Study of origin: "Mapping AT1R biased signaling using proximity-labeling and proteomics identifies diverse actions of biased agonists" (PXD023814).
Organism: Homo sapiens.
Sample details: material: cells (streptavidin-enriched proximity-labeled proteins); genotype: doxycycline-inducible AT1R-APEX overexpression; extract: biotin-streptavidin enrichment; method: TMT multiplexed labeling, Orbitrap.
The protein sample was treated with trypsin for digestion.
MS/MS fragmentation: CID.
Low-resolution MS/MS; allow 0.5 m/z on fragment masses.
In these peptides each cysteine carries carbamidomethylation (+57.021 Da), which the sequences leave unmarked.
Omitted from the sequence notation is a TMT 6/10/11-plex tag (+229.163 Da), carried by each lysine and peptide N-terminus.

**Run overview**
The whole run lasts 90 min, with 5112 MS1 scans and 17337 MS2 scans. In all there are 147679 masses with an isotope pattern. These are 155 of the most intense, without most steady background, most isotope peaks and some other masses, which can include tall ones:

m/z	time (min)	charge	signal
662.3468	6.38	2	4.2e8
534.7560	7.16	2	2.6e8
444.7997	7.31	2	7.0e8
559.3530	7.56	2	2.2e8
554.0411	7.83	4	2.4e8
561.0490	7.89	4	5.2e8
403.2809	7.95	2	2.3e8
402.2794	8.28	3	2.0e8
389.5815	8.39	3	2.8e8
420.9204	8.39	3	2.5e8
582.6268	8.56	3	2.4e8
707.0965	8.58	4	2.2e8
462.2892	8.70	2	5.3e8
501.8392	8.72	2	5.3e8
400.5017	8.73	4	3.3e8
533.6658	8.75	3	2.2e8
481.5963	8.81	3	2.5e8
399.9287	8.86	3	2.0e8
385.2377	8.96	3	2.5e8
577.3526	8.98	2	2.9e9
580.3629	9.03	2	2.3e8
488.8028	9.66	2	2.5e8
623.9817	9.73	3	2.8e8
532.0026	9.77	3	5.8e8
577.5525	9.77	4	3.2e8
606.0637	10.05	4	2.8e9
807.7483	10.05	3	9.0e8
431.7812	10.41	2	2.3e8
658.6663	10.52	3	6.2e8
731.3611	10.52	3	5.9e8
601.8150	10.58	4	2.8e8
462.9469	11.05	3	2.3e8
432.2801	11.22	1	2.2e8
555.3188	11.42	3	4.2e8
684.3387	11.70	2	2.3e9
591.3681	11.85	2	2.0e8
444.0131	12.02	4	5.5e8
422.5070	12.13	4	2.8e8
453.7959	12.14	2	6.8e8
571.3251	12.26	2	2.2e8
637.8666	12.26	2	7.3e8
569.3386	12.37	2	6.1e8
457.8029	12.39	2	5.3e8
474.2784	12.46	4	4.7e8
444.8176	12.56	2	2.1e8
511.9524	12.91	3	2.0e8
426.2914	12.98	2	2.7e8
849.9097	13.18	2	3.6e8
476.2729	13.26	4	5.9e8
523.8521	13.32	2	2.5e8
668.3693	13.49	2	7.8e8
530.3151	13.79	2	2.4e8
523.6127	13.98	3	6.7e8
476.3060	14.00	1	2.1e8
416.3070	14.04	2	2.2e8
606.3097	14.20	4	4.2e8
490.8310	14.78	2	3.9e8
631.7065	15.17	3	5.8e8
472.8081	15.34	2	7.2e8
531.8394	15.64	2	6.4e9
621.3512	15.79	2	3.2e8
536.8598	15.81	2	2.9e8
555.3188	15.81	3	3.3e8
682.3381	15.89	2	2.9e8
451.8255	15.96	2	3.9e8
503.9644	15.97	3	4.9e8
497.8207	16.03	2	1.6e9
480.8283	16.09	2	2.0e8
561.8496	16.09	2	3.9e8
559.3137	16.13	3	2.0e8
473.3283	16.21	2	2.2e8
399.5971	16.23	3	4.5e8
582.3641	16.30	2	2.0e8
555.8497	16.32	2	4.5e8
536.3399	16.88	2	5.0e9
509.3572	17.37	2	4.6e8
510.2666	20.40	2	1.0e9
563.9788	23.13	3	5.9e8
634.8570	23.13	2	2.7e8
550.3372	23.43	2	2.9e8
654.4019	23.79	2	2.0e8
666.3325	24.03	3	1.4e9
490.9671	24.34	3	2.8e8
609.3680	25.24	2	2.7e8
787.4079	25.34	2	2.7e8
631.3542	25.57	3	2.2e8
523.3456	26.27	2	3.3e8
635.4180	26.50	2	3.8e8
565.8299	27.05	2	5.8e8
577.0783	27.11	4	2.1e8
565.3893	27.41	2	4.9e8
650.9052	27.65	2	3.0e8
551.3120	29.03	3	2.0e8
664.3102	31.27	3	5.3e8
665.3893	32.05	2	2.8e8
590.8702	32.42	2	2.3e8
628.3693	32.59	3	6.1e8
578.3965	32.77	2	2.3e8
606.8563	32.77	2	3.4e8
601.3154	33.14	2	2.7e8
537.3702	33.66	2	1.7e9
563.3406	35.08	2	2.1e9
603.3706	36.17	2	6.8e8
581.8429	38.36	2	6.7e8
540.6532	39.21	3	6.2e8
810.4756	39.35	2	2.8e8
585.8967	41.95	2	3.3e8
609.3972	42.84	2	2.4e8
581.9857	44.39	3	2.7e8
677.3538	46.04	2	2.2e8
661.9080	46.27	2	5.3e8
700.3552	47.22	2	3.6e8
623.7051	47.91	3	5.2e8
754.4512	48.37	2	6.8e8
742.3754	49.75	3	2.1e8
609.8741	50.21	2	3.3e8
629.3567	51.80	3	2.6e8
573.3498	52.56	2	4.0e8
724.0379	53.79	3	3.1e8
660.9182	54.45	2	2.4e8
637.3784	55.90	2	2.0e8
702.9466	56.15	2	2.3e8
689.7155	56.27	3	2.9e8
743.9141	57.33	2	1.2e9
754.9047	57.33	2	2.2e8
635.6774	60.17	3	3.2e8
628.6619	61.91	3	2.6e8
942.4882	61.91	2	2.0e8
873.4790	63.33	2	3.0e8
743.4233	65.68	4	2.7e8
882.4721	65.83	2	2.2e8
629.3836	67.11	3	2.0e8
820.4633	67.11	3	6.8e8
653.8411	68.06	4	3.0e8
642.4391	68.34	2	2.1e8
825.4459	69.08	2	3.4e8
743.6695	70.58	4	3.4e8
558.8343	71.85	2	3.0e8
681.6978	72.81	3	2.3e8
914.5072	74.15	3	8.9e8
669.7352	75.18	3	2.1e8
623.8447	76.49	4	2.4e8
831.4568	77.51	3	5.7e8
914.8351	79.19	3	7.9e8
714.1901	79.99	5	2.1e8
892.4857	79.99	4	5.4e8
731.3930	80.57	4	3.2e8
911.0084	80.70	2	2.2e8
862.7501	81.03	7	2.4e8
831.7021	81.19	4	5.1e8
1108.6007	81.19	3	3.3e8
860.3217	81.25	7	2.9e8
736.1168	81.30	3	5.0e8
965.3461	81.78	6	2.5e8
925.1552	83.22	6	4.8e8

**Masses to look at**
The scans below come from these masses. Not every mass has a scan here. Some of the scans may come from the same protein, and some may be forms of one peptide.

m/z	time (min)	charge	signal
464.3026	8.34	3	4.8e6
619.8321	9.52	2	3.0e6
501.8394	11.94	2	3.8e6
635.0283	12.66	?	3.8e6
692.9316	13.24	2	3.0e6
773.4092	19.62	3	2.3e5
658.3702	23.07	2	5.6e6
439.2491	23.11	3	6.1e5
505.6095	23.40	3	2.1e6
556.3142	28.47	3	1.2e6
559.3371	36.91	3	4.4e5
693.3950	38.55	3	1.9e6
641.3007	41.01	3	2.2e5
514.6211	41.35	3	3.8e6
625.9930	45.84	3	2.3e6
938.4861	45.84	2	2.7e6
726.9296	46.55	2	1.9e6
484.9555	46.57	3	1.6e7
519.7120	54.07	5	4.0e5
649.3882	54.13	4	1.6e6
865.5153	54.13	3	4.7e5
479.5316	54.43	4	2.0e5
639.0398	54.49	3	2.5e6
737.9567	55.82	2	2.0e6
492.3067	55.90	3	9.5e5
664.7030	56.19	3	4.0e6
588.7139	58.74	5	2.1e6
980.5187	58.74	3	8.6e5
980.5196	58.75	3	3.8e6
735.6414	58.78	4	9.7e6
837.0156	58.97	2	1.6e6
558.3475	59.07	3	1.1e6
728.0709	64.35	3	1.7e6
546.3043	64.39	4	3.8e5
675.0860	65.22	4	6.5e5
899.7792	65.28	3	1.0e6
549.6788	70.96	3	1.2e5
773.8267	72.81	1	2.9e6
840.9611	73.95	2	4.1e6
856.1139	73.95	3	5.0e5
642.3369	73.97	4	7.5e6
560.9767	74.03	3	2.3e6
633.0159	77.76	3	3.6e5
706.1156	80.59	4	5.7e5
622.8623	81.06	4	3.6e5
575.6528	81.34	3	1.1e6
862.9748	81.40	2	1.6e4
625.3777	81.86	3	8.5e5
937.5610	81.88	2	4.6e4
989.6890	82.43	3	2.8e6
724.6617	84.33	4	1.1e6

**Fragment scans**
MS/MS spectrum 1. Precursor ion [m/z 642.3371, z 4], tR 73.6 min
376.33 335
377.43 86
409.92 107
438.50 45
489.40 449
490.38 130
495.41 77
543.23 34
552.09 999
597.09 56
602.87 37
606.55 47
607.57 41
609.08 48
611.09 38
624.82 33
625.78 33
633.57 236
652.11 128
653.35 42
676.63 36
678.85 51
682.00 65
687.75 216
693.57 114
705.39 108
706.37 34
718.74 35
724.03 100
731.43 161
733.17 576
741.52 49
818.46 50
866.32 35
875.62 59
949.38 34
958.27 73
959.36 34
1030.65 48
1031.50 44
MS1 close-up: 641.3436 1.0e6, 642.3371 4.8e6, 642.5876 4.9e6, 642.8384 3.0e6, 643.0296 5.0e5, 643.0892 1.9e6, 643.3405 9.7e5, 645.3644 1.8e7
Peak annotations:
376.33 → y1
377.43 → y1 M+1
409.92 → b5^2+
489.40 → y2
490.38 → y2 M+1
552.09 → b8^2+
606.55 → b3
633.57 → b9^2+
705.39 → b4
706.37 → b4 M+1
724.03 → y10-H2O^2+
733.17 → y10^2+
741.52 → b11^2+
875.62 → b6
Ranked matches:
* TFQVLGNLYSEGDCTYLK, 99%
Source protein: Methylcrotonoyl-CoA carboxylase subunit alpha, mitochondrial (MCCC1, Q96RQ3)

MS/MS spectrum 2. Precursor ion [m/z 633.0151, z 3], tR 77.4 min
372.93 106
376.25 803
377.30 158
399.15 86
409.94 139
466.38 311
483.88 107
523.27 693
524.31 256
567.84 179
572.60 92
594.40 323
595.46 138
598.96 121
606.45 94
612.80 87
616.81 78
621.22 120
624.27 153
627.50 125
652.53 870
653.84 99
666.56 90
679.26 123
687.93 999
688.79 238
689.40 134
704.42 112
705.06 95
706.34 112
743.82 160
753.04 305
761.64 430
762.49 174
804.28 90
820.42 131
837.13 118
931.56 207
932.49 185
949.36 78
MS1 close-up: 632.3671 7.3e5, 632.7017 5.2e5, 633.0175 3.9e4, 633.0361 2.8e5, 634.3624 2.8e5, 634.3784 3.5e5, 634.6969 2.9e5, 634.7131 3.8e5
Peak annotations:
376.25 → y1
377.30 → y1 M+1
466.38 → b6^2+
483.88 → y6^2+
523.27 → y2
524.31 → y2 M+1
594.40 → y3
595.46 → y3 M+1
606.45 → b3
652.53 → b9^2+
687.93 → b10^2+
706.34 → y4-NH3
761.64 → b11^2+
820.42 → y5-NH3
931.56 → b6
949.36 → y6-NH3
Ranked matches:
* NMMVLIENEAFK, 99%
Source protein: Ankyrin repeat- and BTB/POZ domain-containing protein 3 (ABTB3, A6QL63)

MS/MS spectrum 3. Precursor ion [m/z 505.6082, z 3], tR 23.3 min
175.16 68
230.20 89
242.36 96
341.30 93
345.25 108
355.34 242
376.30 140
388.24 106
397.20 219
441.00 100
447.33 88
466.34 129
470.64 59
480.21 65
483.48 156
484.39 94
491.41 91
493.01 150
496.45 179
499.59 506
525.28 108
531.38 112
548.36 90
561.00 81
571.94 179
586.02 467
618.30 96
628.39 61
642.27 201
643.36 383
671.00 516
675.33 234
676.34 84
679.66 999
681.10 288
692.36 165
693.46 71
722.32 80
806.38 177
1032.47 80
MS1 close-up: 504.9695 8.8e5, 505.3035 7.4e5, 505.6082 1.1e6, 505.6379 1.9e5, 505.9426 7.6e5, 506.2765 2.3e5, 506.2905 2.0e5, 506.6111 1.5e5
Peak annotations:
175.16 → y1
242.36 → b2^2+
345.25 → y3
355.34 → b4^2+
397.20 → y10^3+
466.34 → b2-NH3
483.48 → b2
493.01 → b7^2+
499.59 → precursor-H2O^3+
531.38 → y4
586.02 → b8^2+
618.30 → y5
642.27 → b9^2+
671.00 → b10^2+
675.33 → y6
676.34 → y6 M+1
692.36 → b4-NH3
693.46 → b4-NH3 M+1
806.38 → y7
1032.47 → y9
Ranked matches:
* PRPEMGSWLGR, 99%
Source protein: Uncharacterized protein KIAA1671 (KIAA1671, Q9BY89)

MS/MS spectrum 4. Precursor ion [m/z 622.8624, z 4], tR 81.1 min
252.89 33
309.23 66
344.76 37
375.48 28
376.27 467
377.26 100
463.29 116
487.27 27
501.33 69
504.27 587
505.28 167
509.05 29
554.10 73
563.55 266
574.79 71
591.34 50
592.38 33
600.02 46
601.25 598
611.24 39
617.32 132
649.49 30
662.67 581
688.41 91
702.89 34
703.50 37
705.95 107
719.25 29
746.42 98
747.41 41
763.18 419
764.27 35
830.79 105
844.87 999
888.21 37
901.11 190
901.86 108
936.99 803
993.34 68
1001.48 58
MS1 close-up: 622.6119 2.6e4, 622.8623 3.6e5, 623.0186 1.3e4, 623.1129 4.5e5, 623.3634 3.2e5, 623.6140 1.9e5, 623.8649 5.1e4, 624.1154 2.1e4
Peak annotations:
309.23 → y3^2+
344.76 → y4^2+
376.27 → y1
377.26 → y1 M+1
487.27 → y2-NH3
504.27 → y2
505.28 → y2 M+1
591.34 → b3
617.32 → y3
649.49 → b9^2+
688.41 → y4
705.95 → b10^2+
763.18 → b12^2+
844.87 → b13^2+
901.11 → b14^2+
936.99 → b15^2+
Ranked matches:
* YPTVHEIEVIGGYLALQK, 99%
Source protein: Taperin (TPRN, Q4KMQ1)

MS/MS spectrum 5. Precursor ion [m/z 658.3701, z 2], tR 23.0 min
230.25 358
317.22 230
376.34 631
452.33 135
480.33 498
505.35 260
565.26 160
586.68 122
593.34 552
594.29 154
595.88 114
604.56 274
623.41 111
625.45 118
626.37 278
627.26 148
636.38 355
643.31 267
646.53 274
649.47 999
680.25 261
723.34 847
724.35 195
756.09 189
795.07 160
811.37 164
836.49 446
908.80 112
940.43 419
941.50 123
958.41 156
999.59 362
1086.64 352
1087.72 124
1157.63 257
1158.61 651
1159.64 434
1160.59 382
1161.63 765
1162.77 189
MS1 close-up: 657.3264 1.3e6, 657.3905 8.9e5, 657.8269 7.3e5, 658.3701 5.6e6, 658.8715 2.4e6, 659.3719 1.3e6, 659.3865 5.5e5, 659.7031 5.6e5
Peak annotations:
317.22 → b1
376.34 → y1
452.33 → a2
480.33 → b2
505.35 → y2
565.26 → a3
593.34 → b3
594.29 → b3 M+1
636.38 → y3
649.47 → precursor-H2O^2+
680.25 → b4
723.34 → y4
724.35 → y4 M+1
811.37 → b5
836.49 → y5
940.43 → b6
941.50 → b6 M+1
999.59 → y6
Ranked matches:
* SYLSMEK, 99%
Source protein: Methylcrotonoyl-CoA carboxylase subunit alpha, mitochondrial (MCCC1, Q96RQ3)

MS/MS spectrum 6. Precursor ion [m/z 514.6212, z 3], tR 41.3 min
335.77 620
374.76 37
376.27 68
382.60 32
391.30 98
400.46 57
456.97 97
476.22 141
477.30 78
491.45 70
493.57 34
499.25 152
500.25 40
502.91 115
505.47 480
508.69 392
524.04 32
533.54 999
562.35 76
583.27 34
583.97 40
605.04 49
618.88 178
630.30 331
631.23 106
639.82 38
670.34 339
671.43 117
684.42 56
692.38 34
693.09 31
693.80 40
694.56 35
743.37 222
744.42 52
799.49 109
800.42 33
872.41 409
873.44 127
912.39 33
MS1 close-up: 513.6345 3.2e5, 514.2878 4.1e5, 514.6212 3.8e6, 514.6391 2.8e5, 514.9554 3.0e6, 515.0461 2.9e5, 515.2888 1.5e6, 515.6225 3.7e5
Peak annotations:
335.77 → y6^2+
391.30 → y7-H2O^2+
456.97 → y8^2+
476.22 → y4
499.25 → b3
500.25 → b3 M+1
505.47 → b7^2+
508.69 → precursor-H2O^3+
533.54 → b8^2+
562.35 → b9^2+
618.88 → b10^2+
630.30 → b4
631.23 → b4 M+1
670.34 → y6
671.43 → y6 M+1
684.42 → b11^2+
743.37 → b5
744.42 → b5 M+1
872.41 → b6
873.44 → b6 M+1
912.39 → y8
Ranked matches:
* VGLMLEHGGLMR, 99%
Source protein: Coiled-coil domain-containing protein 85C (CCDC85C, A6NKD9)

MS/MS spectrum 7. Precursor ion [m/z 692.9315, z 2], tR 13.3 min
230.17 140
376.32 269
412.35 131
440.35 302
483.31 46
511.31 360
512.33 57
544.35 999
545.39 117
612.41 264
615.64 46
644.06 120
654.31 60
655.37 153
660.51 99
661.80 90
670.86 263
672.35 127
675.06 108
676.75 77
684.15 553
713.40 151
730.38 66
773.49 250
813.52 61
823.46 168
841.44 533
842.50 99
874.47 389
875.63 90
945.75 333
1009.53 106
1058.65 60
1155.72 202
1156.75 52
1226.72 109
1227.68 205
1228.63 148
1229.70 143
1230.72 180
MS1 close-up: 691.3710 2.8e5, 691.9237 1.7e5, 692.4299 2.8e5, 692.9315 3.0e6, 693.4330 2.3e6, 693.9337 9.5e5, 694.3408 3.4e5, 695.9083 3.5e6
Peak annotations:
376.32 → y1
412.35 → a2
440.35 → b2
483.31 → a3
511.31 → b3
512.33 → b3 M+1
544.35 → y3
545.39 → y3 M+1
612.41 → b4
654.31 → y4-H2O
655.37 → y4-NH3
672.35 → y4
684.15 → precursor-H2O^2+
713.40 → b5
773.49 → y5
813.52 → a6
823.46 → b6-H2O
841.44 → b6
842.50 → b6 M+1
874.47 → y6
875.63 → y6 M+1
945.75 → y7
1009.53 → b8
1058.65 → y8
Ranked matches:
* PLATTQPAK, 90%

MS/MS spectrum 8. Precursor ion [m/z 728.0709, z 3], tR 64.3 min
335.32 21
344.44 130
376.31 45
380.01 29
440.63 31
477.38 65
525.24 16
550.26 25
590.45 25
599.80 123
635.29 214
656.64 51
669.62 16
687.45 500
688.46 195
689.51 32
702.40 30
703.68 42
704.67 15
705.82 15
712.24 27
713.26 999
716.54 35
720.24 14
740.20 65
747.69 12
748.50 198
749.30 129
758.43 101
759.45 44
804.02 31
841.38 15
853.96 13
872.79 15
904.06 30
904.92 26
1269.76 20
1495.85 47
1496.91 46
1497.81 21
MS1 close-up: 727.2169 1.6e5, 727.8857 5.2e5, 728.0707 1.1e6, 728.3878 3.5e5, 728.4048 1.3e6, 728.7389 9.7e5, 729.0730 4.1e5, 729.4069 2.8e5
Peak annotations:
344.44 → y4^2+
376.31 → y1
380.01 → y5^2+
477.38 → y2
590.45 → y3
656.64 → b9^2+
687.45 → y4
688.46 → y4 M+1
702.40 → b4
713.26 → b10^2+
748.50 → b11^2+
758.43 → y5
759.45 → y5 M+1
904.06 → b14^2+
1495.85 → b11
1496.91 → b11 M+1
Ranked matches:
* PIYVDCYGNLAPLTK, 99%
Source protein: Ankyrin-3 (ANK3, Q12955)

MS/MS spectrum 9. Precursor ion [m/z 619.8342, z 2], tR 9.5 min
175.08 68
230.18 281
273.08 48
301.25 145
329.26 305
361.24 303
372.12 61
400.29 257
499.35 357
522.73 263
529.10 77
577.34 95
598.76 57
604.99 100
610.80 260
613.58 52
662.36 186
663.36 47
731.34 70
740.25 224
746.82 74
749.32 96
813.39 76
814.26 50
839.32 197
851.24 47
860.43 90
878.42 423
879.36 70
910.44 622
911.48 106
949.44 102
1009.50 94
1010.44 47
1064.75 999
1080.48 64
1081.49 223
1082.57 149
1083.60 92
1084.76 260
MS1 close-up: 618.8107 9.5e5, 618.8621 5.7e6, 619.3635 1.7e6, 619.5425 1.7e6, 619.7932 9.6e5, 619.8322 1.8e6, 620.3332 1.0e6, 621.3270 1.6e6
Peak annotations:
175.08 → y1
273.08 → y2-NH3
301.25 → a1
329.26 → b1
361.24 → y3
372.12 → a2
400.29 → b2
499.35 → b3
577.34 → y5
610.80 → precursor-H2O^2+
662.36 → b4
663.36 → b4 M+1
731.34 → b5-H2O
740.25 → y6
749.32 → b5
839.32 → y7
860.43 → b6-H2O
878.42 → b6
879.36 → b6 M+1
910.44 → y8
911.48 → y8 M+1
949.44 → b7
1064.75 → b8
Ranked matches:
* VAVYSEADR, 99%
Source protein: Methylcrotonoyl-CoA carboxylase subunit alpha, mitochondrial (MCCC1, Q96RQ3)

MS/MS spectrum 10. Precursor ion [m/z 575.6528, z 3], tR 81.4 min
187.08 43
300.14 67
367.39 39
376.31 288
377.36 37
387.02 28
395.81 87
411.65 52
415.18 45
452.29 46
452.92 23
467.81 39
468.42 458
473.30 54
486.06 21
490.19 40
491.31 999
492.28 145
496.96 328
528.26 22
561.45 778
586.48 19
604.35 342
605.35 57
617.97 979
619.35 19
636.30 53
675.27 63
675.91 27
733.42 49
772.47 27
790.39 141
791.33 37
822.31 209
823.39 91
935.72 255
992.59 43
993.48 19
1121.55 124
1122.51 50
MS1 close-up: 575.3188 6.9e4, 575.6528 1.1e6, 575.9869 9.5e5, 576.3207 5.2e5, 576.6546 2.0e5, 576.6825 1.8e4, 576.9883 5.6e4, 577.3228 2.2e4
Peak annotations:
367.39 → y4^2+
376.31 → y1
377.36 → y1 M+1
395.81 → y5^2+
411.65 → b5^2+
452.29 → y6^2+
468.42 → b6^2+
473.30 → y2-H2O
490.19 → b2-H2O
491.31 → y2
492.28 → y2 M+1
496.96 → b7^2+
561.45 → b8^2+
604.35 → y3
605.35 → y3 M+1
617.97 → b9^2+
636.30 → b4
675.27 → b10^2+
733.42 → y4
772.47 → y5-H2O
790.39 → y5
791.33 → y5 M+1
822.31 → b5
823.39 → b5 M+1
992.59 → b7
993.48 → b7 M+1
1121.55 → b8
1122.51 → b8 M+1
Ranked matches:
* MFGAWLGELDK, 99%
Source protein: Ras-associated and pleckstrin homology domains-containing protein 1 (RAPH1, Q70E73)

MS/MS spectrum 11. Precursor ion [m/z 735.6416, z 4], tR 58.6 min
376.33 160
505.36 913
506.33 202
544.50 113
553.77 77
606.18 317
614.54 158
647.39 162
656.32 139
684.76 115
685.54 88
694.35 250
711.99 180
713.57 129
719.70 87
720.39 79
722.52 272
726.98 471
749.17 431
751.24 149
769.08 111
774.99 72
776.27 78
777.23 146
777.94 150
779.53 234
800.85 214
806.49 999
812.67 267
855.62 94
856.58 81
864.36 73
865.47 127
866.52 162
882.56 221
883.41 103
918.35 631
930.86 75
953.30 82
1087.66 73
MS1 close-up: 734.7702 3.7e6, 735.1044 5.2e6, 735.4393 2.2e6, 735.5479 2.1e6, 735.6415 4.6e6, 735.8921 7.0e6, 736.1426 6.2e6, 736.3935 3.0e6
Peak annotations:
376.33 → y1
505.36 → y2
713.57 → y12-H2O^2+
720.39 → b11^2+
722.52 → y12^2+
749.17 → b12^2+
751.24 → y13^2+
779.53 → b5
865.47 → y15^2+
866.52 → b6
882.56 → b15^2+
918.35 → b16^2+
1087.66 → y8-H2O
Ranked matches:
* YLSSVSSQETQGGPLAPMTGTIEK, 99%
Source protein: Methylcrotonoyl-CoA carboxylase subunit alpha, mitochondrial (MCCC1, Q96RQ3)

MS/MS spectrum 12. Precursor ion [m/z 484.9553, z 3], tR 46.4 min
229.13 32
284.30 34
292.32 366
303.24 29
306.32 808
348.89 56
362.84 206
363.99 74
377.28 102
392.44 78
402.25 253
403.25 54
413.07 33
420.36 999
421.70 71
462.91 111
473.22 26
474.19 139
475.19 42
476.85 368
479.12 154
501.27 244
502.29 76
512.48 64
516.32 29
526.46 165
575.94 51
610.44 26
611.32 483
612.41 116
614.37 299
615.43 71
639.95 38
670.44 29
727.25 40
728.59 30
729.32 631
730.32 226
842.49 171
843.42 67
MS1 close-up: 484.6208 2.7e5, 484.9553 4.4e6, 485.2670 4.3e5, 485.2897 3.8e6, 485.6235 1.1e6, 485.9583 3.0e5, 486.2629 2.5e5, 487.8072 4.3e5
Peak annotations:
303.24 → y2
306.32 → b3^2+
362.84 → b4^2+
377.28 → b1
402.25 → y3
403.25 → y3 M+1
420.36 → b5^2+
421.70 → y7^2+
474.19 → b2
475.19 → b2 M+1
476.85 → b6^2+
479.12 → precursor-H2O^3+
501.27 → y4
502.29 → y4 M+1
526.46 → b7^2+
575.94 → b8^2+
611.32 → b3
612.41 → b3 M+1
614.37 → y5
615.43 → y5 M+1
639.95 → b9^2+
729.32 → y6
730.32 → y6 M+1
842.49 → y7
843.42 → y7 M+1
Ranked matches:
* FPHIDLVVQR, 99%
Source protein: Protein Niban 1 (NIBAN1, Q9BZQ8)

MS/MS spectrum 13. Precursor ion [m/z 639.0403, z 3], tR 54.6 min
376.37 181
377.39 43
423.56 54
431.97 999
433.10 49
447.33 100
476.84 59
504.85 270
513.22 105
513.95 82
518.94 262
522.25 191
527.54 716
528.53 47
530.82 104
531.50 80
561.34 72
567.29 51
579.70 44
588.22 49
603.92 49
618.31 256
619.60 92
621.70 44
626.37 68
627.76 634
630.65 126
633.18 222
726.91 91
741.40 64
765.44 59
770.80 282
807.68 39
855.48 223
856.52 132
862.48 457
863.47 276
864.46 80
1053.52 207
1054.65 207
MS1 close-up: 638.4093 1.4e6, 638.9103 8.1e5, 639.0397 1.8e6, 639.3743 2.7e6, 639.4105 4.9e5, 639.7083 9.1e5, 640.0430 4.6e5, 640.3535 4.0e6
Peak annotations:
376.37 → y1
377.39 → y1 M+1
431.97 → y6^2+
447.33 → y2
476.84 → b7^2+
522.25 → y8-NH3^2+ or y8-H2O^2+
527.54 → b8^2+
530.82 → y8^2+
561.34 → y3
618.31 → y4
626.37 → b4
633.18 → precursor-H2O^3+
741.40 → b5
765.44 → y5
770.80 → b13^2+
855.48 → b6
856.52 → b6 M+1
862.48 → y6
863.47 → y6 M+1
1053.52 → b8
Ranked matches:
* ALLVDNPTPFGNAK, 99%
Source protein: SH3 domain-binding protein 4 (SH3BP4, Q9P0V3)

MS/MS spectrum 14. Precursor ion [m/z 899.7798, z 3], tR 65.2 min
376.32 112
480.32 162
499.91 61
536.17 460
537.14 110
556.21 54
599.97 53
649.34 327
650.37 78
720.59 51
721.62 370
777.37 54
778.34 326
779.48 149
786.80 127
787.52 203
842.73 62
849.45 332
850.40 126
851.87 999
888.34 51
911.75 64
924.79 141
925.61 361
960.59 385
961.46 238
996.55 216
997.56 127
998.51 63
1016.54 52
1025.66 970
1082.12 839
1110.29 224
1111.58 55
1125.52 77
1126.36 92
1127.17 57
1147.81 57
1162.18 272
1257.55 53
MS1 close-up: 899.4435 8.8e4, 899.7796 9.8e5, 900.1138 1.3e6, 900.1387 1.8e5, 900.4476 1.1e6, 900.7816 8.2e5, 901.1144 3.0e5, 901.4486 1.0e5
Peak annotations:
376.32 → y1
480.32 → b2
499.91 → b7^2+
536.17 → y2
537.14 → y2 M+1
556.21 → b8^2+
599.97 → b9^2+
649.34 → y3
650.37 → y3 M+1
721.62 → b11^2+
778.34 → y4
779.48 → y4 M+1
786.80 → b12^2+
849.45 → y5
851.87 → b13^2+
924.79 → b14^2+
960.59 → b15^2+
996.55 → y6
997.56 → y6 M+1
998.51 → b7
1111.58 → b8
1125.52 → y7
Ranked matches:
* IHPGCGFLSENMEFAELCK, 99%
Source protein: Methylcrotonoyl-CoA carboxylase subunit alpha, mitochondrial (MCCC1, Q96RQ3)

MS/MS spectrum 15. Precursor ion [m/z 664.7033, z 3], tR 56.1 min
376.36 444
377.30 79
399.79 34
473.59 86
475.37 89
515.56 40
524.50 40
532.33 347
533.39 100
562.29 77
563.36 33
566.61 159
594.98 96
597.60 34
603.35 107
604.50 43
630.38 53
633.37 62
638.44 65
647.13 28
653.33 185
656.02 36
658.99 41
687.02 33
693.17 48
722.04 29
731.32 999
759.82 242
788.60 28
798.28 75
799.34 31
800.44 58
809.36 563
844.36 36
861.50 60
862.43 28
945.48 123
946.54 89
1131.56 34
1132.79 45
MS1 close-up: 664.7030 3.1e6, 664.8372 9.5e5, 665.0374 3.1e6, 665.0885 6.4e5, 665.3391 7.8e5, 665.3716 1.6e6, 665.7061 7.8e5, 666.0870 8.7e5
Peak annotations:
376.36 → y1
377.30 → y1 M+1
473.59 → b7^2+
475.37 → y2
524.50 → y8^2+
532.33 → y3
533.39 → y3 M+1
566.61 → b8^2+
594.98 → b9^2+
603.35 → y4
604.50 → y4 M+1
633.37 → y10^2+
638.44 → b10^2+
731.32 → b12^2+
759.82 → b13^2+
798.28 → b6
799.34 → b6 M+1
809.36 → b14^2+
861.50 → y7
862.43 → y7 M+1
945.48 → b7
946.54 → b7 M+1
1131.56 → b8
Ranked matches:
* GTPEIAFWGSNAGVK, 99%
Source protein: PH and SEC7 domain-containing protein 3 (PSD3, Q9NYI0)

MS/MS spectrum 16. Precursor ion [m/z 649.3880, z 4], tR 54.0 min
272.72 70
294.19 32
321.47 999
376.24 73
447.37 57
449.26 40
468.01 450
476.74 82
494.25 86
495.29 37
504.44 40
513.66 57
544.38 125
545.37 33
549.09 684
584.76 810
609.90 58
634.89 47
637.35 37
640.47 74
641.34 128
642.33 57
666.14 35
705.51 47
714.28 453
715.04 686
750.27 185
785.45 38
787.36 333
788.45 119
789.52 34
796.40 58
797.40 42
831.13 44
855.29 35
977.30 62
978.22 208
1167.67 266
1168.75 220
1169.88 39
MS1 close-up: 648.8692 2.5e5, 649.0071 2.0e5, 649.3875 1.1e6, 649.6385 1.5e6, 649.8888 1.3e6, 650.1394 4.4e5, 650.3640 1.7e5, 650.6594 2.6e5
Peak annotations:
272.72 → y3^2+
321.47 → y4^2+
376.24 → y1
447.37 → y2
468.01 → y7^2+
544.38 → y3
545.37 → y3 M+1
549.09 → b9^2+
641.34 → y4
642.33 → y4 M+1
666.14 → y11^2+
705.51 → y12-H2O^2+
714.28 → y12^2+
750.27 → y13^2+
785.45 → y14^2+
796.40 → b6
831.13 → b15^2+
1167.67 → b10
1168.75 → b10 M+1
Ranked matches:
* TVAPVVTQAAPPTPTPPVPPAK, 90%
Source protein: Ras-associated and pleckstrin homology domains-containing protein 1 (RAPH1, Q70E73)

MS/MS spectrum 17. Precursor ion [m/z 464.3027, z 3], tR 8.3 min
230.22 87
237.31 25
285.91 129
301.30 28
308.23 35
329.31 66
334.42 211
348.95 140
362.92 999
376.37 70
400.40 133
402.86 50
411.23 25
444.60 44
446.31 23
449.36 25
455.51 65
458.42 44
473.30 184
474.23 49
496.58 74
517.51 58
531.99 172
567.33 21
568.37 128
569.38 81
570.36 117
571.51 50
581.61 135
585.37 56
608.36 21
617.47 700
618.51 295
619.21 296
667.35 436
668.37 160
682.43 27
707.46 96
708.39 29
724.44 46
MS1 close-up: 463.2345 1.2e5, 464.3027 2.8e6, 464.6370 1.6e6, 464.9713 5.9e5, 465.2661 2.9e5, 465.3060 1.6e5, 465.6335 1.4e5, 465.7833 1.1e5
Peak annotations:
285.91 → y3^2+
301.30 → a1
329.31 → b1
334.42 → y4^2+
362.92 → b5^2+
376.37 → y1
400.40 → b2
411.23 → b6^2+
473.30 → y2
474.23 → y2 M+1
496.58 → y7^2+
531.99 → y8^2+
568.37 → b4
570.36 → y3
571.51 → y3 M+1
667.35 → y4
668.37 → y4 M+1
724.44 → b5
Ranked matches:
* VAPARPPPK, 99%
Source protein: Neurabin-2 (PPP1R9B, Q96SB3)

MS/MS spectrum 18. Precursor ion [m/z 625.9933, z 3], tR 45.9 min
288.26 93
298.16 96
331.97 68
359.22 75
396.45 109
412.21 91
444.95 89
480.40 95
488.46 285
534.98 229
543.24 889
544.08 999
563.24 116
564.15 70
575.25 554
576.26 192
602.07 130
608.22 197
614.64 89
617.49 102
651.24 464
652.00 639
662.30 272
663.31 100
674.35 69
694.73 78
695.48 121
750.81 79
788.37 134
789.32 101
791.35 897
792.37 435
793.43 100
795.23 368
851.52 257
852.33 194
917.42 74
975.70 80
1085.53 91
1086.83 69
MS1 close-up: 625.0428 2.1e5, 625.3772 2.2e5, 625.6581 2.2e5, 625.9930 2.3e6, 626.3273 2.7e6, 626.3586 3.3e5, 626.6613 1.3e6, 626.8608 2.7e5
Peak annotations:
288.26 → y2 or y5^2+
359.22 → y3
480.40 → b7^2+
543.24 → y10^2+
563.24 → b3
575.25 → y5
576.26 → y5 M+1
602.07 → b9^2+
608.22 → y11^2+
651.24 → b10^2+
662.30 → b4
663.31 → b4 M+1
674.35 → y6
694.73 → b11^2+
788.37 → y7
791.35 → b5
792.37 → b5 M+1
795.23 → b13^2+
851.52 → b14^2+
917.42 → y8
1085.53 → y10
Ranked matches:
* DFAVEPAENVSEALR, 99%
Source protein: NHS-like protein 1 (NHSL1, Q5SYE7)

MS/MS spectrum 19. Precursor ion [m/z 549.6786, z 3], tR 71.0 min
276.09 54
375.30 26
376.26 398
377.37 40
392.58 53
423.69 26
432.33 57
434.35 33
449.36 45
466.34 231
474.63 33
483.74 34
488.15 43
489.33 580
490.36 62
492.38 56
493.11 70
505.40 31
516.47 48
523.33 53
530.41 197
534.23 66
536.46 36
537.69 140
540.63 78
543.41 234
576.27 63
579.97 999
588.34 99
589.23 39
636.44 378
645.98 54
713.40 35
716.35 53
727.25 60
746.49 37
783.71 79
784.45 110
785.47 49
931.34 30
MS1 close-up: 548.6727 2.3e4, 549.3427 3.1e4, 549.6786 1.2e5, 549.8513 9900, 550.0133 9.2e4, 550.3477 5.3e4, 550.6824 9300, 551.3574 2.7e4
Peak annotations:
376.26 → y1
377.37 → y1 M+1
432.33 → y5^2+
466.34 → b6^2+
489.33 → y2
490.36 → y2 M+1
530.41 → b7^2+
579.97 → b8^2+
588.34 → y3
589.23 → y3 M+1
636.44 → b9^2+
713.40 → b4
784.45 → b5
785.47 → b5 M+1
Ranked matches:
* QELLAFQVLK, 99%
Source protein: Phosphatidylinositol 4-kinase beta (PI4KB, Q9UBF8)

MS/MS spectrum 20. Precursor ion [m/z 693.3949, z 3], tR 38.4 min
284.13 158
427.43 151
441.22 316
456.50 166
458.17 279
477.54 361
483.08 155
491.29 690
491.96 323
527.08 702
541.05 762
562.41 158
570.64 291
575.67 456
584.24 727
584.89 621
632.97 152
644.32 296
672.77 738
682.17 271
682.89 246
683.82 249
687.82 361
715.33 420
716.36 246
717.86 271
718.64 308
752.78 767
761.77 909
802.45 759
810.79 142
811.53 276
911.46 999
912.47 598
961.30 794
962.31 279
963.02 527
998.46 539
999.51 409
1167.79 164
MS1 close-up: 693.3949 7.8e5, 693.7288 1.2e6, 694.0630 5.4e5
Peak annotations:
427.43 → b5^2+
456.50 → y8^2+
458.17 → y3
491.29 → b6^2+
541.05 → b7^2+
584.24 → b8^2+ or a3
632.97 → b9^2+
644.32 → y5
682.17 → b10^2+
715.33 → y6
716.36 → y6 M+1
717.86 → b11^2+
761.77 → b12^2+
810.79 → b13^2+
911.46 → y8
912.47 → y8 M+1
998.46 → y9
999.51 → y9 M+1
1167.79 → b8
Ranked matches:
* ERPLQQVSPVASVPWR, 99%
Source protein: Uncharacterized protein KIAA1671 (KIAA1671, Q9BY89)

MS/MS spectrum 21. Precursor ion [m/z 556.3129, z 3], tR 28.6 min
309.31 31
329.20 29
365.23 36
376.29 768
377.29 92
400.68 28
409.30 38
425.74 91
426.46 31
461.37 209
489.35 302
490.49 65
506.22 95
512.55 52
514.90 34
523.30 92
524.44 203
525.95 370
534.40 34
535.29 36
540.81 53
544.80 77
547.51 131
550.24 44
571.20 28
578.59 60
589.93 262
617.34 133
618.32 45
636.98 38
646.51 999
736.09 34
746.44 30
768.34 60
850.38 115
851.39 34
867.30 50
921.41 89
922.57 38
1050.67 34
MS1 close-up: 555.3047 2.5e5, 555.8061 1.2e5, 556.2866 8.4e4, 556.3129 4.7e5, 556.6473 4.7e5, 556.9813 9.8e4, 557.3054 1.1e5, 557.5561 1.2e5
Peak annotations:
309.31 → y3^2+
376.29 → y1
377.29 → y1 M+1
409.30 → y5^2+
425.74 → b6^2+
461.37 → b7^2+
489.35 → y2
490.49 → y2 M+1
514.90 → y8-H2O^2+
525.95 → b8^2+
589.93 → b9^2+
617.34 → y3
618.32 → y3 M+1
646.51 → b10^2+
746.44 → y4
850.38 → b6
851.39 → b6 M+1
921.41 → b7
922.57 → b7 M+1
Ranked matches:
* PFM(ox)TGAAEQIK, 98%
Source protein: Translationally-controlled tumor protein (TPT1, P13693) (or a close relative)

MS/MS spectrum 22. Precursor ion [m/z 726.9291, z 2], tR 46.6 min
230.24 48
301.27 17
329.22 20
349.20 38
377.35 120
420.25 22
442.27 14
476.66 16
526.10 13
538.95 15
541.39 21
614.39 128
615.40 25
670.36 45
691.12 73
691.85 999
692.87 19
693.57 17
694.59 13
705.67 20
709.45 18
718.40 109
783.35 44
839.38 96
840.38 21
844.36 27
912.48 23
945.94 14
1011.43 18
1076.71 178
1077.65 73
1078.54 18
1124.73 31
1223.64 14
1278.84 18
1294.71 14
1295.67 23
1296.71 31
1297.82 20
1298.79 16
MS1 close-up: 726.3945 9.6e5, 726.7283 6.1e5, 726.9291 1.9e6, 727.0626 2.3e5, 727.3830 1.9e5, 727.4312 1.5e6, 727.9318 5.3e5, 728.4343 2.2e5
Same neutral mass as scan 12, at another charge and at about the same time. The peaks in common include scan 12's b1, b5^2+ and y5.
Peak annotations:
349.20 → a1
377.35 → b1
420.25 → b5^2+
614.39 → y5
615.40 → y5 M+1
839.38 → b5
840.38 → b5 M+1
1076.71 → y9
1077.65 → y9 M+1
1278.84 → b9
Ranked matches:
* FPHIDLVVQR, 95%
Source protein: Protein Niban 1 (NIBAN1, Q9BZQ8)

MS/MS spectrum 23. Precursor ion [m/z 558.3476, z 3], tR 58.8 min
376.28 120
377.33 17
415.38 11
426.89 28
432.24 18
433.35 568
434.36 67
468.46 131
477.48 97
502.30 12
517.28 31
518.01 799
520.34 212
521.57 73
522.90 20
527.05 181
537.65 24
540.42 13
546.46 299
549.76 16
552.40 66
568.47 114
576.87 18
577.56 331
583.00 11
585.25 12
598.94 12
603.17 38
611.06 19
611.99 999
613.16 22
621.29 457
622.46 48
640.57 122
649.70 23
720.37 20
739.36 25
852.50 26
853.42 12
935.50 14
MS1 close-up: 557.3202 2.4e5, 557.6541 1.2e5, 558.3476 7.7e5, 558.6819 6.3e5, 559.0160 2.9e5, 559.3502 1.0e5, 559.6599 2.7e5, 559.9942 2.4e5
Peak annotations:
376.28 → y1
377.33 → y1 M+1
426.89 → b6^2+
433.35 → y2
434.36 → y2 M+1
477.48 → b7^2+
518.01 → b8-H2O^2+
520.34 → y3
527.05 → b8^2+
552.40 → precursor-H2O^3+
568.47 → b9-H2O^2+
577.56 → b9^2+
611.99 → b10-H2O^2+
621.29 → y4
622.46 → y4 M+1
640.57 → b11-H2O^2+
739.36 → b5
852.50 → b6
853.42 → b6 M+1
Ranked matches:
* IDPALLTVTSGK, 99%
Source protein: Natural cytotoxicity triggering receptor 3 ligand 1 (NCR3LG1, Q68D85)

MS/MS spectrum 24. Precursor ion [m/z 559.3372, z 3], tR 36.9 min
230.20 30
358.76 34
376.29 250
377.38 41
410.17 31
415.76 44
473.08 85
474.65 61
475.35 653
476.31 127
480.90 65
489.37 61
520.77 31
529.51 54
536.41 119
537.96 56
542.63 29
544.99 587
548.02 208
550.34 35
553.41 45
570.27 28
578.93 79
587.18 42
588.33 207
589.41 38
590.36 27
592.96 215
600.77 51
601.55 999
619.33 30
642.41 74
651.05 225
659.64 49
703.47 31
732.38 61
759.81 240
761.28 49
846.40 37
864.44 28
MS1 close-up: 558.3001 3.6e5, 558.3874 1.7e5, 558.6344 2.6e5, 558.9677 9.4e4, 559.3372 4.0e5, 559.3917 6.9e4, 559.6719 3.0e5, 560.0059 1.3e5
Peak annotations:
376.29 → y1
377.38 → y1 M+1
415.76 → y5^2+
473.08 → y6^2+
475.35 → y2
476.31 → y2 M+1
480.90 → b6^2+
529.51 → y7^2+
544.99 → b7^2+
588.33 → y3
589.41 → y3 M+1
601.55 → b8^2+
619.33 → b3
651.05 → b9^2+
732.38 → b4
846.40 → b5
Ranked matches:
* NFQINNQIVK, 99%
Source protein: Palmitoyltransferase ZDHHC9 (ZDHHC9, Q9Y397)

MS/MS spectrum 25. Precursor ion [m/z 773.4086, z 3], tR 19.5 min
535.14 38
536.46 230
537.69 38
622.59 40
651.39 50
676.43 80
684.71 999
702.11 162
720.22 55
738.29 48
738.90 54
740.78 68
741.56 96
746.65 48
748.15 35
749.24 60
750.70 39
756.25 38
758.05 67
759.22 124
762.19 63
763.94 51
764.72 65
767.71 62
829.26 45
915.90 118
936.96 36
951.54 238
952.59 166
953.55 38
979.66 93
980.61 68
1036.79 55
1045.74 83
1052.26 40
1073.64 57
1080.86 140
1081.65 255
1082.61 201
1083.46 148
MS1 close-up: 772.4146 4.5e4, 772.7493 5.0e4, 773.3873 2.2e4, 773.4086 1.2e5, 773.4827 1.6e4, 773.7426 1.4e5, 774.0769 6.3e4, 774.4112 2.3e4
Peak annotations:
651.39 → y4
684.71 → b10^2+
738.29 → y5
741.56 → b11^2+
951.54 → y7
952.59 → y7 M+1
979.66 → y16^2+
Ranked matches:
* MSTLSYRPSDNVSSSTK, 98%
Source protein: Type-1 angiotensin II receptor (AGTR1, P30556)

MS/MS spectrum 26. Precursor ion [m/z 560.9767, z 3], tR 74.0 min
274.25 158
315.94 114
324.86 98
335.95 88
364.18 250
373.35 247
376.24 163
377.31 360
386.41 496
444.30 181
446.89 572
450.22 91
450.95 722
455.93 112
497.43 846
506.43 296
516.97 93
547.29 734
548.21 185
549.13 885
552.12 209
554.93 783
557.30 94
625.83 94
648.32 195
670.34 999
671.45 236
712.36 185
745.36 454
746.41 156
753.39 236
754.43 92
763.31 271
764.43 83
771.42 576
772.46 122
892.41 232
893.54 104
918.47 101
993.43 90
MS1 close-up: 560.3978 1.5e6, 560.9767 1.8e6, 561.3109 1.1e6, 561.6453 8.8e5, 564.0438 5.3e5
Peak annotations:
274.25 → y5^2+
324.86 → y6^2+
386.41 → b5^2+
444.30 → b2
450.22 → y4
450.95 → b6-H2O^2+
455.93 → y8^2+
506.43 → y9^2+
547.29 → y5
548.21 → y5 M+1
554.93 → precursor-H2O^3+
557.30 → b3
648.32 → y6
670.34 → b4
671.45 → b4 M+1
753.39 → b5-H2O
754.43 → b5-H2O M+1
763.31 → y7
764.43 → y7 M+1
771.42 → b5
772.46 → b5 M+1
892.41 → y8-H2O
893.54 → y8-H2O M+1
918.47 → b6
993.43 → y9-H2O
Ranked matches:
* VDLITFDTPFAGR, 99%
Source protein: Biotinidase (BTD, P43251)

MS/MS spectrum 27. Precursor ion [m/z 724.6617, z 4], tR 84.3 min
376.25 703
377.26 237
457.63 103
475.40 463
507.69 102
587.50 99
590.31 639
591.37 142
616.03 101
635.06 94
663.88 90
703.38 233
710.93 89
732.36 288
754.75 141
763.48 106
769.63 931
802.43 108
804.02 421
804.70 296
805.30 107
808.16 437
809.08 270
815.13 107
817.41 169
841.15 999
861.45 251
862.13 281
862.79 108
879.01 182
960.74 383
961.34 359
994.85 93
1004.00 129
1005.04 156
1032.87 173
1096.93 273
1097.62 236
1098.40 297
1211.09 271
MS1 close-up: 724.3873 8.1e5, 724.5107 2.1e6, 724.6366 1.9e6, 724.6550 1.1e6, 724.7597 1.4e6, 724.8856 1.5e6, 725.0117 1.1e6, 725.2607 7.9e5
Peak annotations:
376.25 → y1
377.26 → y1 M+1
475.40 → y2
590.31 → y3
591.37 → y3 M+1
703.38 → y4
754.75 → b11^2+
804.02 → b12^2+
817.41 → b5
861.45 → b13^2+
960.74 → b15^2+
1004.00 → b16^2+
1032.87 → b17^2+
1096.93 → b18^2+ or y18^2+
1211.09 → b20^2+
Ranked matches:
* LVFDIPVFHPLVDPTSGELDVK, 99%
Source protein: AKT-interacting protein (AKTIP, Q9H8T0)

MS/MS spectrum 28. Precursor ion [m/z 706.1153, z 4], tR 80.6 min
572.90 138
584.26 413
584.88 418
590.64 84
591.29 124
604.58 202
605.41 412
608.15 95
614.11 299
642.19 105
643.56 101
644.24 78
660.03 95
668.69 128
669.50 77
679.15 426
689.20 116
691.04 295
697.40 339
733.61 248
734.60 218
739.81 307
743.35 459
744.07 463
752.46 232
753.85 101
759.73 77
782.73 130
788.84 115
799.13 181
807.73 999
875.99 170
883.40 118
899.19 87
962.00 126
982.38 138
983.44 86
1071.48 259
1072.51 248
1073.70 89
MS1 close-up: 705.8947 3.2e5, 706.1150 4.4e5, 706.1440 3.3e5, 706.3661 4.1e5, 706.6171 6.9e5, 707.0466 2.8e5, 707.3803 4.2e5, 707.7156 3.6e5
Peak annotations:
584.26 → y15^3+
605.41 → b3
643.56 → y11^2+
644.24 → y5
679.15 → y12^2+
733.61 → b10^2+
739.81 → y19^3+
743.35 → y13^2+
752.46 → b4
807.73 → y14^2+
875.99 → y15^2+
883.40 → b21^3+
962.00 → y17^2+
982.38 → y9
983.44 → y9 M+1
1071.48 → b7
Ranked matches:
* VFEFFGDHQEAFRPGAIVSPWR, 99%
Source protein: Natural cytotoxicity triggering receptor 3 ligand 1 (NCR3LG1, Q68D85)

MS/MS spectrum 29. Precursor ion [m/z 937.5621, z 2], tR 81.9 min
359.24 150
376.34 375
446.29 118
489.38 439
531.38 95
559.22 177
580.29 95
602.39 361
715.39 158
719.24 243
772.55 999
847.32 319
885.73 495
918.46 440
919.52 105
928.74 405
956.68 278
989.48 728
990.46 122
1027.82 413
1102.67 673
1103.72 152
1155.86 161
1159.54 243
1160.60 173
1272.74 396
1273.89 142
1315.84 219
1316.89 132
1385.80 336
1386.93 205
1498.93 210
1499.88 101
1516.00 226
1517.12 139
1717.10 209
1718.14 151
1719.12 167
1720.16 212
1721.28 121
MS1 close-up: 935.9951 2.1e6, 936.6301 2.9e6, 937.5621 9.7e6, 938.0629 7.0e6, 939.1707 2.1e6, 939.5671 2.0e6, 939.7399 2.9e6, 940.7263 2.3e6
Peak annotations:
359.24 → b1
376.34 → y1
446.29 → b2
489.38 → y2
531.38 → a3
559.22 → b3
602.39 → y3
715.39 → y4 or y11^2+
719.24 → b4
772.55 → y5
847.32 → b5
885.73 → y6
918.46 → b6
919.52 → b6 M+1
928.74 → precursor-H2O^2+
956.68 → y7
989.48 → b7
990.46 → b7 M+1
1027.82 → y8
1102.67 → b8
1103.72 → b8 M+1
1155.86 → y9
1159.54 → b9
1160.60 → b9 M+1
1272.74 → b10
1273.89 → b10 M+1
1315.84 → y10
1316.89 → y10 M+1
1385.80 → b11
1386.93 → b11 M+1
1498.93 → b12
1499.88 → b12 M+1
1516.00 → y12
1517.12 → y12 M+1
Ranked matches:
* ESLCQAALGLILK, 99%
Source protein: Methylcrotonoyl-CoA carboxylase subunit alpha, mitochondrial (MCCC1, Q96RQ3)

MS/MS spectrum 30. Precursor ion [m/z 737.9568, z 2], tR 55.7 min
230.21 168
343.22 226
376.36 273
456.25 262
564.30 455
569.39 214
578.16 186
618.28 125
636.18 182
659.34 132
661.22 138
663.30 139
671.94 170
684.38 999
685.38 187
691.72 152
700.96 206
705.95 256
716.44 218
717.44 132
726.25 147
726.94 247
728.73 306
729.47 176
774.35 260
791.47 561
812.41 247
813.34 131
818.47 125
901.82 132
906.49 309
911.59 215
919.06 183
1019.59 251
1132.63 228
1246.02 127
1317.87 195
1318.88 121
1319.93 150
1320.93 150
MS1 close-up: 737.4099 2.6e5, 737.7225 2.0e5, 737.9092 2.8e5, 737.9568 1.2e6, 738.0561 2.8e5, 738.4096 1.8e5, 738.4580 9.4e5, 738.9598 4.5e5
Peak annotations:
343.22 → b1
376.36 → y1
456.25 → b2
564.30 → y3
569.39 → b3
663.30 → y4
684.38 → b4
685.38 → b4 M+1
728.73 → precursor-H2O^2+
774.35 → y5-NH3
791.47 → y5
812.41 → b5
813.34 → b5 M+1
906.49 → y6
911.59 → b6
1019.59 → y7
1132.63 → y8
Ranked matches:
* LLLDQVGMK, 99%
Source protein: Natural cytotoxicity triggering receptor 3 ligand 1 (NCR3LG1, Q68D85)

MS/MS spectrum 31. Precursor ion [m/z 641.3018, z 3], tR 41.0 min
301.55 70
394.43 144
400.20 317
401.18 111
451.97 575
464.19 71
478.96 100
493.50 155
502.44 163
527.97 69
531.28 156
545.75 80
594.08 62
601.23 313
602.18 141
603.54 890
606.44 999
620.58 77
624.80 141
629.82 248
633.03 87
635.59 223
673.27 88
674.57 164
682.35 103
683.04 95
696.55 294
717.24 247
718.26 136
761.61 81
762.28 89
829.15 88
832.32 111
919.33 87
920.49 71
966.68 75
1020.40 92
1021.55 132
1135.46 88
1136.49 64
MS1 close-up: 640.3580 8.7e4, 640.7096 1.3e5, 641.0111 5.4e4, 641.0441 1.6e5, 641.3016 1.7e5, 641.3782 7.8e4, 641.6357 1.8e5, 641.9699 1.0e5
Peak annotations:
394.43 → b4^2+
400.20 → y4
401.18 → y4 M+1
451.97 → b5^2+
464.19 → b2
531.28 → y5
545.75 → b7^2+
594.08 → b8-H2O^2+
601.23 → b3
602.18 → b3 M+1
603.54 → b8^2+
635.59 → precursor-H2O^3+
696.55 → b9^2+
717.24 → y6
718.26 → y6 M+1
762.28 → b10^2+
832.32 → y7
919.33 → y8
1020.40 → y9
1135.46 → y10
1136.49 → y10 M+1
Ranked matches:
* AYHWDTSDWMPGAR, 99%
Source protein: Protocadherin Fat 3 (FAT3, Q8TDW7)

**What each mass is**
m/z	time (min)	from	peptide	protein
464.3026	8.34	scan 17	VAPARPPPK	PPP1R9B
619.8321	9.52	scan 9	VAVYSEADR	MCCC1
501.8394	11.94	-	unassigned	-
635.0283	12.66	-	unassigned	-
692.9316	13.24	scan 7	PLATTQPAK	-
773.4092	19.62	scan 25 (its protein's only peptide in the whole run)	MSTLSYRPSDNVSSSTK	AGTR1 (rests on one peptide)
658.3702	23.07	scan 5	SYLSMEK	MCCC1
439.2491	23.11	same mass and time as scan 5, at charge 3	SYLSMEK	MCCC1
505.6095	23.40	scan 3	PRPEMGSWLGR	KIAA1671
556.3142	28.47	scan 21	PFM(ox)TGAAEQIK	TPT1 (or a close relative)
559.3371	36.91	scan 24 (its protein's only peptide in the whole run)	NFQINNQIVK	ZDHHC9 (rests on one peptide)
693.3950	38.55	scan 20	ERPLQQVSPVASVPWR	KIAA1671
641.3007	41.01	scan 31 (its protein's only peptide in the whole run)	AYHWDTSDWMPGAR	FAT3 (rests on one peptide)
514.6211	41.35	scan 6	VGLMLEHGGLMR	CCDC85C
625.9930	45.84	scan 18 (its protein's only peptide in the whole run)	DFAVEPAENVSEALR	NHSL1 (rests on one peptide)
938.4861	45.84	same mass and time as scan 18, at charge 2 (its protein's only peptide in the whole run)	DFAVEPAENVSEALR	NHSL1 (rests on one peptide)
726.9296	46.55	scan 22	FPHIDLVVQR	NIBAN1
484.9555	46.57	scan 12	FPHIDLVVQR	NIBAN1
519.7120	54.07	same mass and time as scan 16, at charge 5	TVAPVVTQAAPPTPTPPVPPAK	RAPH1
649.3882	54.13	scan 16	TVAPVVTQAAPPTPTPPVPPAK	RAPH1
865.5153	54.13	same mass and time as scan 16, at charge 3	TVAPVVTQAAPPTPTPPVPPAK	RAPH1
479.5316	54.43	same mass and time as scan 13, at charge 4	ALLVDNPTPFGNAK	SH3BP4
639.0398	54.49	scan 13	ALLVDNPTPFGNAK	SH3BP4
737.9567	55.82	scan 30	LLLDQVGMK	NCR3LG1
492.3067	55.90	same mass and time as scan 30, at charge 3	LLLDQVGMK	NCR3LG1
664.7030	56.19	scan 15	GTPEIAFWGSNAGVK	PSD3
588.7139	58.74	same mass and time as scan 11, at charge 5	YLSSVSSQETQGGPLAPMTGTIEK	MCCC1
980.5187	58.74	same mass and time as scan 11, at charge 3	YLSSVSSQETQGGPLAPMTGTIEK	MCCC1
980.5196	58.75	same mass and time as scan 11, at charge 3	YLSSVSSQETQGGPLAPMTGTIEK	MCCC1
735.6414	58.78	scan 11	YLSSVSSQETQGGPLAPMTGTIEK	MCCC1
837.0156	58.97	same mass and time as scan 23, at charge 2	IDPALLTVTSGK	NCR3LG1
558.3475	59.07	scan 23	IDPALLTVTSGK	NCR3LG1
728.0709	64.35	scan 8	PIYVDCYGNLAPLTK	ANK3
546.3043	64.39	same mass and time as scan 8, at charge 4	PIYVDCYGNLAPLTK	ANK3
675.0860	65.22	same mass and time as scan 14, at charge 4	IHPGCGFLSENMEFAELCK	MCCC1
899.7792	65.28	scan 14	IHPGCGFLSENMEFAELCK	MCCC1
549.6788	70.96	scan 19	QELLAFQVLK	PI4KB
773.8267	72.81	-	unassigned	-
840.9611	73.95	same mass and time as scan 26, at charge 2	VDLITFDTPFAGR	BTD
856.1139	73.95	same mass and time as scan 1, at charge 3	TFQVLGNLYSEGDCTYLK	MCCC1
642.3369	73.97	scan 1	TFQVLGNLYSEGDCTYLK	MCCC1
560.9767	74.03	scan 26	VDLITFDTPFAGR	BTD
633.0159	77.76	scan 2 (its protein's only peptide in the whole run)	NMMVLIENEAFK	ABTB3 (rests on one peptide)
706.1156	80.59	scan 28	VFEFFGDHQEAFRPGAIVSPWR	NCR3LG1
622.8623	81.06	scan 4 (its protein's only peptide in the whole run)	YPTVHEIEVIGGYLALQK	TPRN (rests on one peptide)
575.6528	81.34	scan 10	MFGAWLGELDK	RAPH1
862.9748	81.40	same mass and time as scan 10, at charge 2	MFGAWLGELDK	RAPH1
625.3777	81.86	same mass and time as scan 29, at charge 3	ESLCQAALGLILK	MCCC1
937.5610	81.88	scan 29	ESLCQAALGLILK	MCCC1
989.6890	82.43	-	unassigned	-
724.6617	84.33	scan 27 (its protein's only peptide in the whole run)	LVFDIPVFHPLVDPTSGELDVK	AKTIP (rests on one peptide)

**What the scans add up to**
- Scans 1, 5, 9, 11, 14 and 29: 6 peptides of Methylcrotonoyl-CoA carboxylase subunit alpha, mitochondrial (MCCC1, Q96RQ3). These scans cover residues 76-84, 106-112, 125-143, 506-518, 582-599 and 636-659 of its 725 residues.
- Scans 3 and 20: 2 peptides of Uncharacterized protein KIAA1671 (KIAA1671, Q9BY89). These scans cover residues 650-660 and 1481-1496 of its 1806 residues.
- Scans 10 and 16: 2 peptides of Ras-associated and pleckstrin homology domains-containing protein 1 (RAPH1, Q70E73). These scans cover residues 27-37 and 793-814 of its 1250 residues.
- Scans 23, 28 and 30: 3 peptides of Natural cytotoxicity triggering receptor 3 ligand 1 (NCR3LG1, Q68D85). These scans cover residues 78-99, 147-155 and 385-396 of its 454 residues.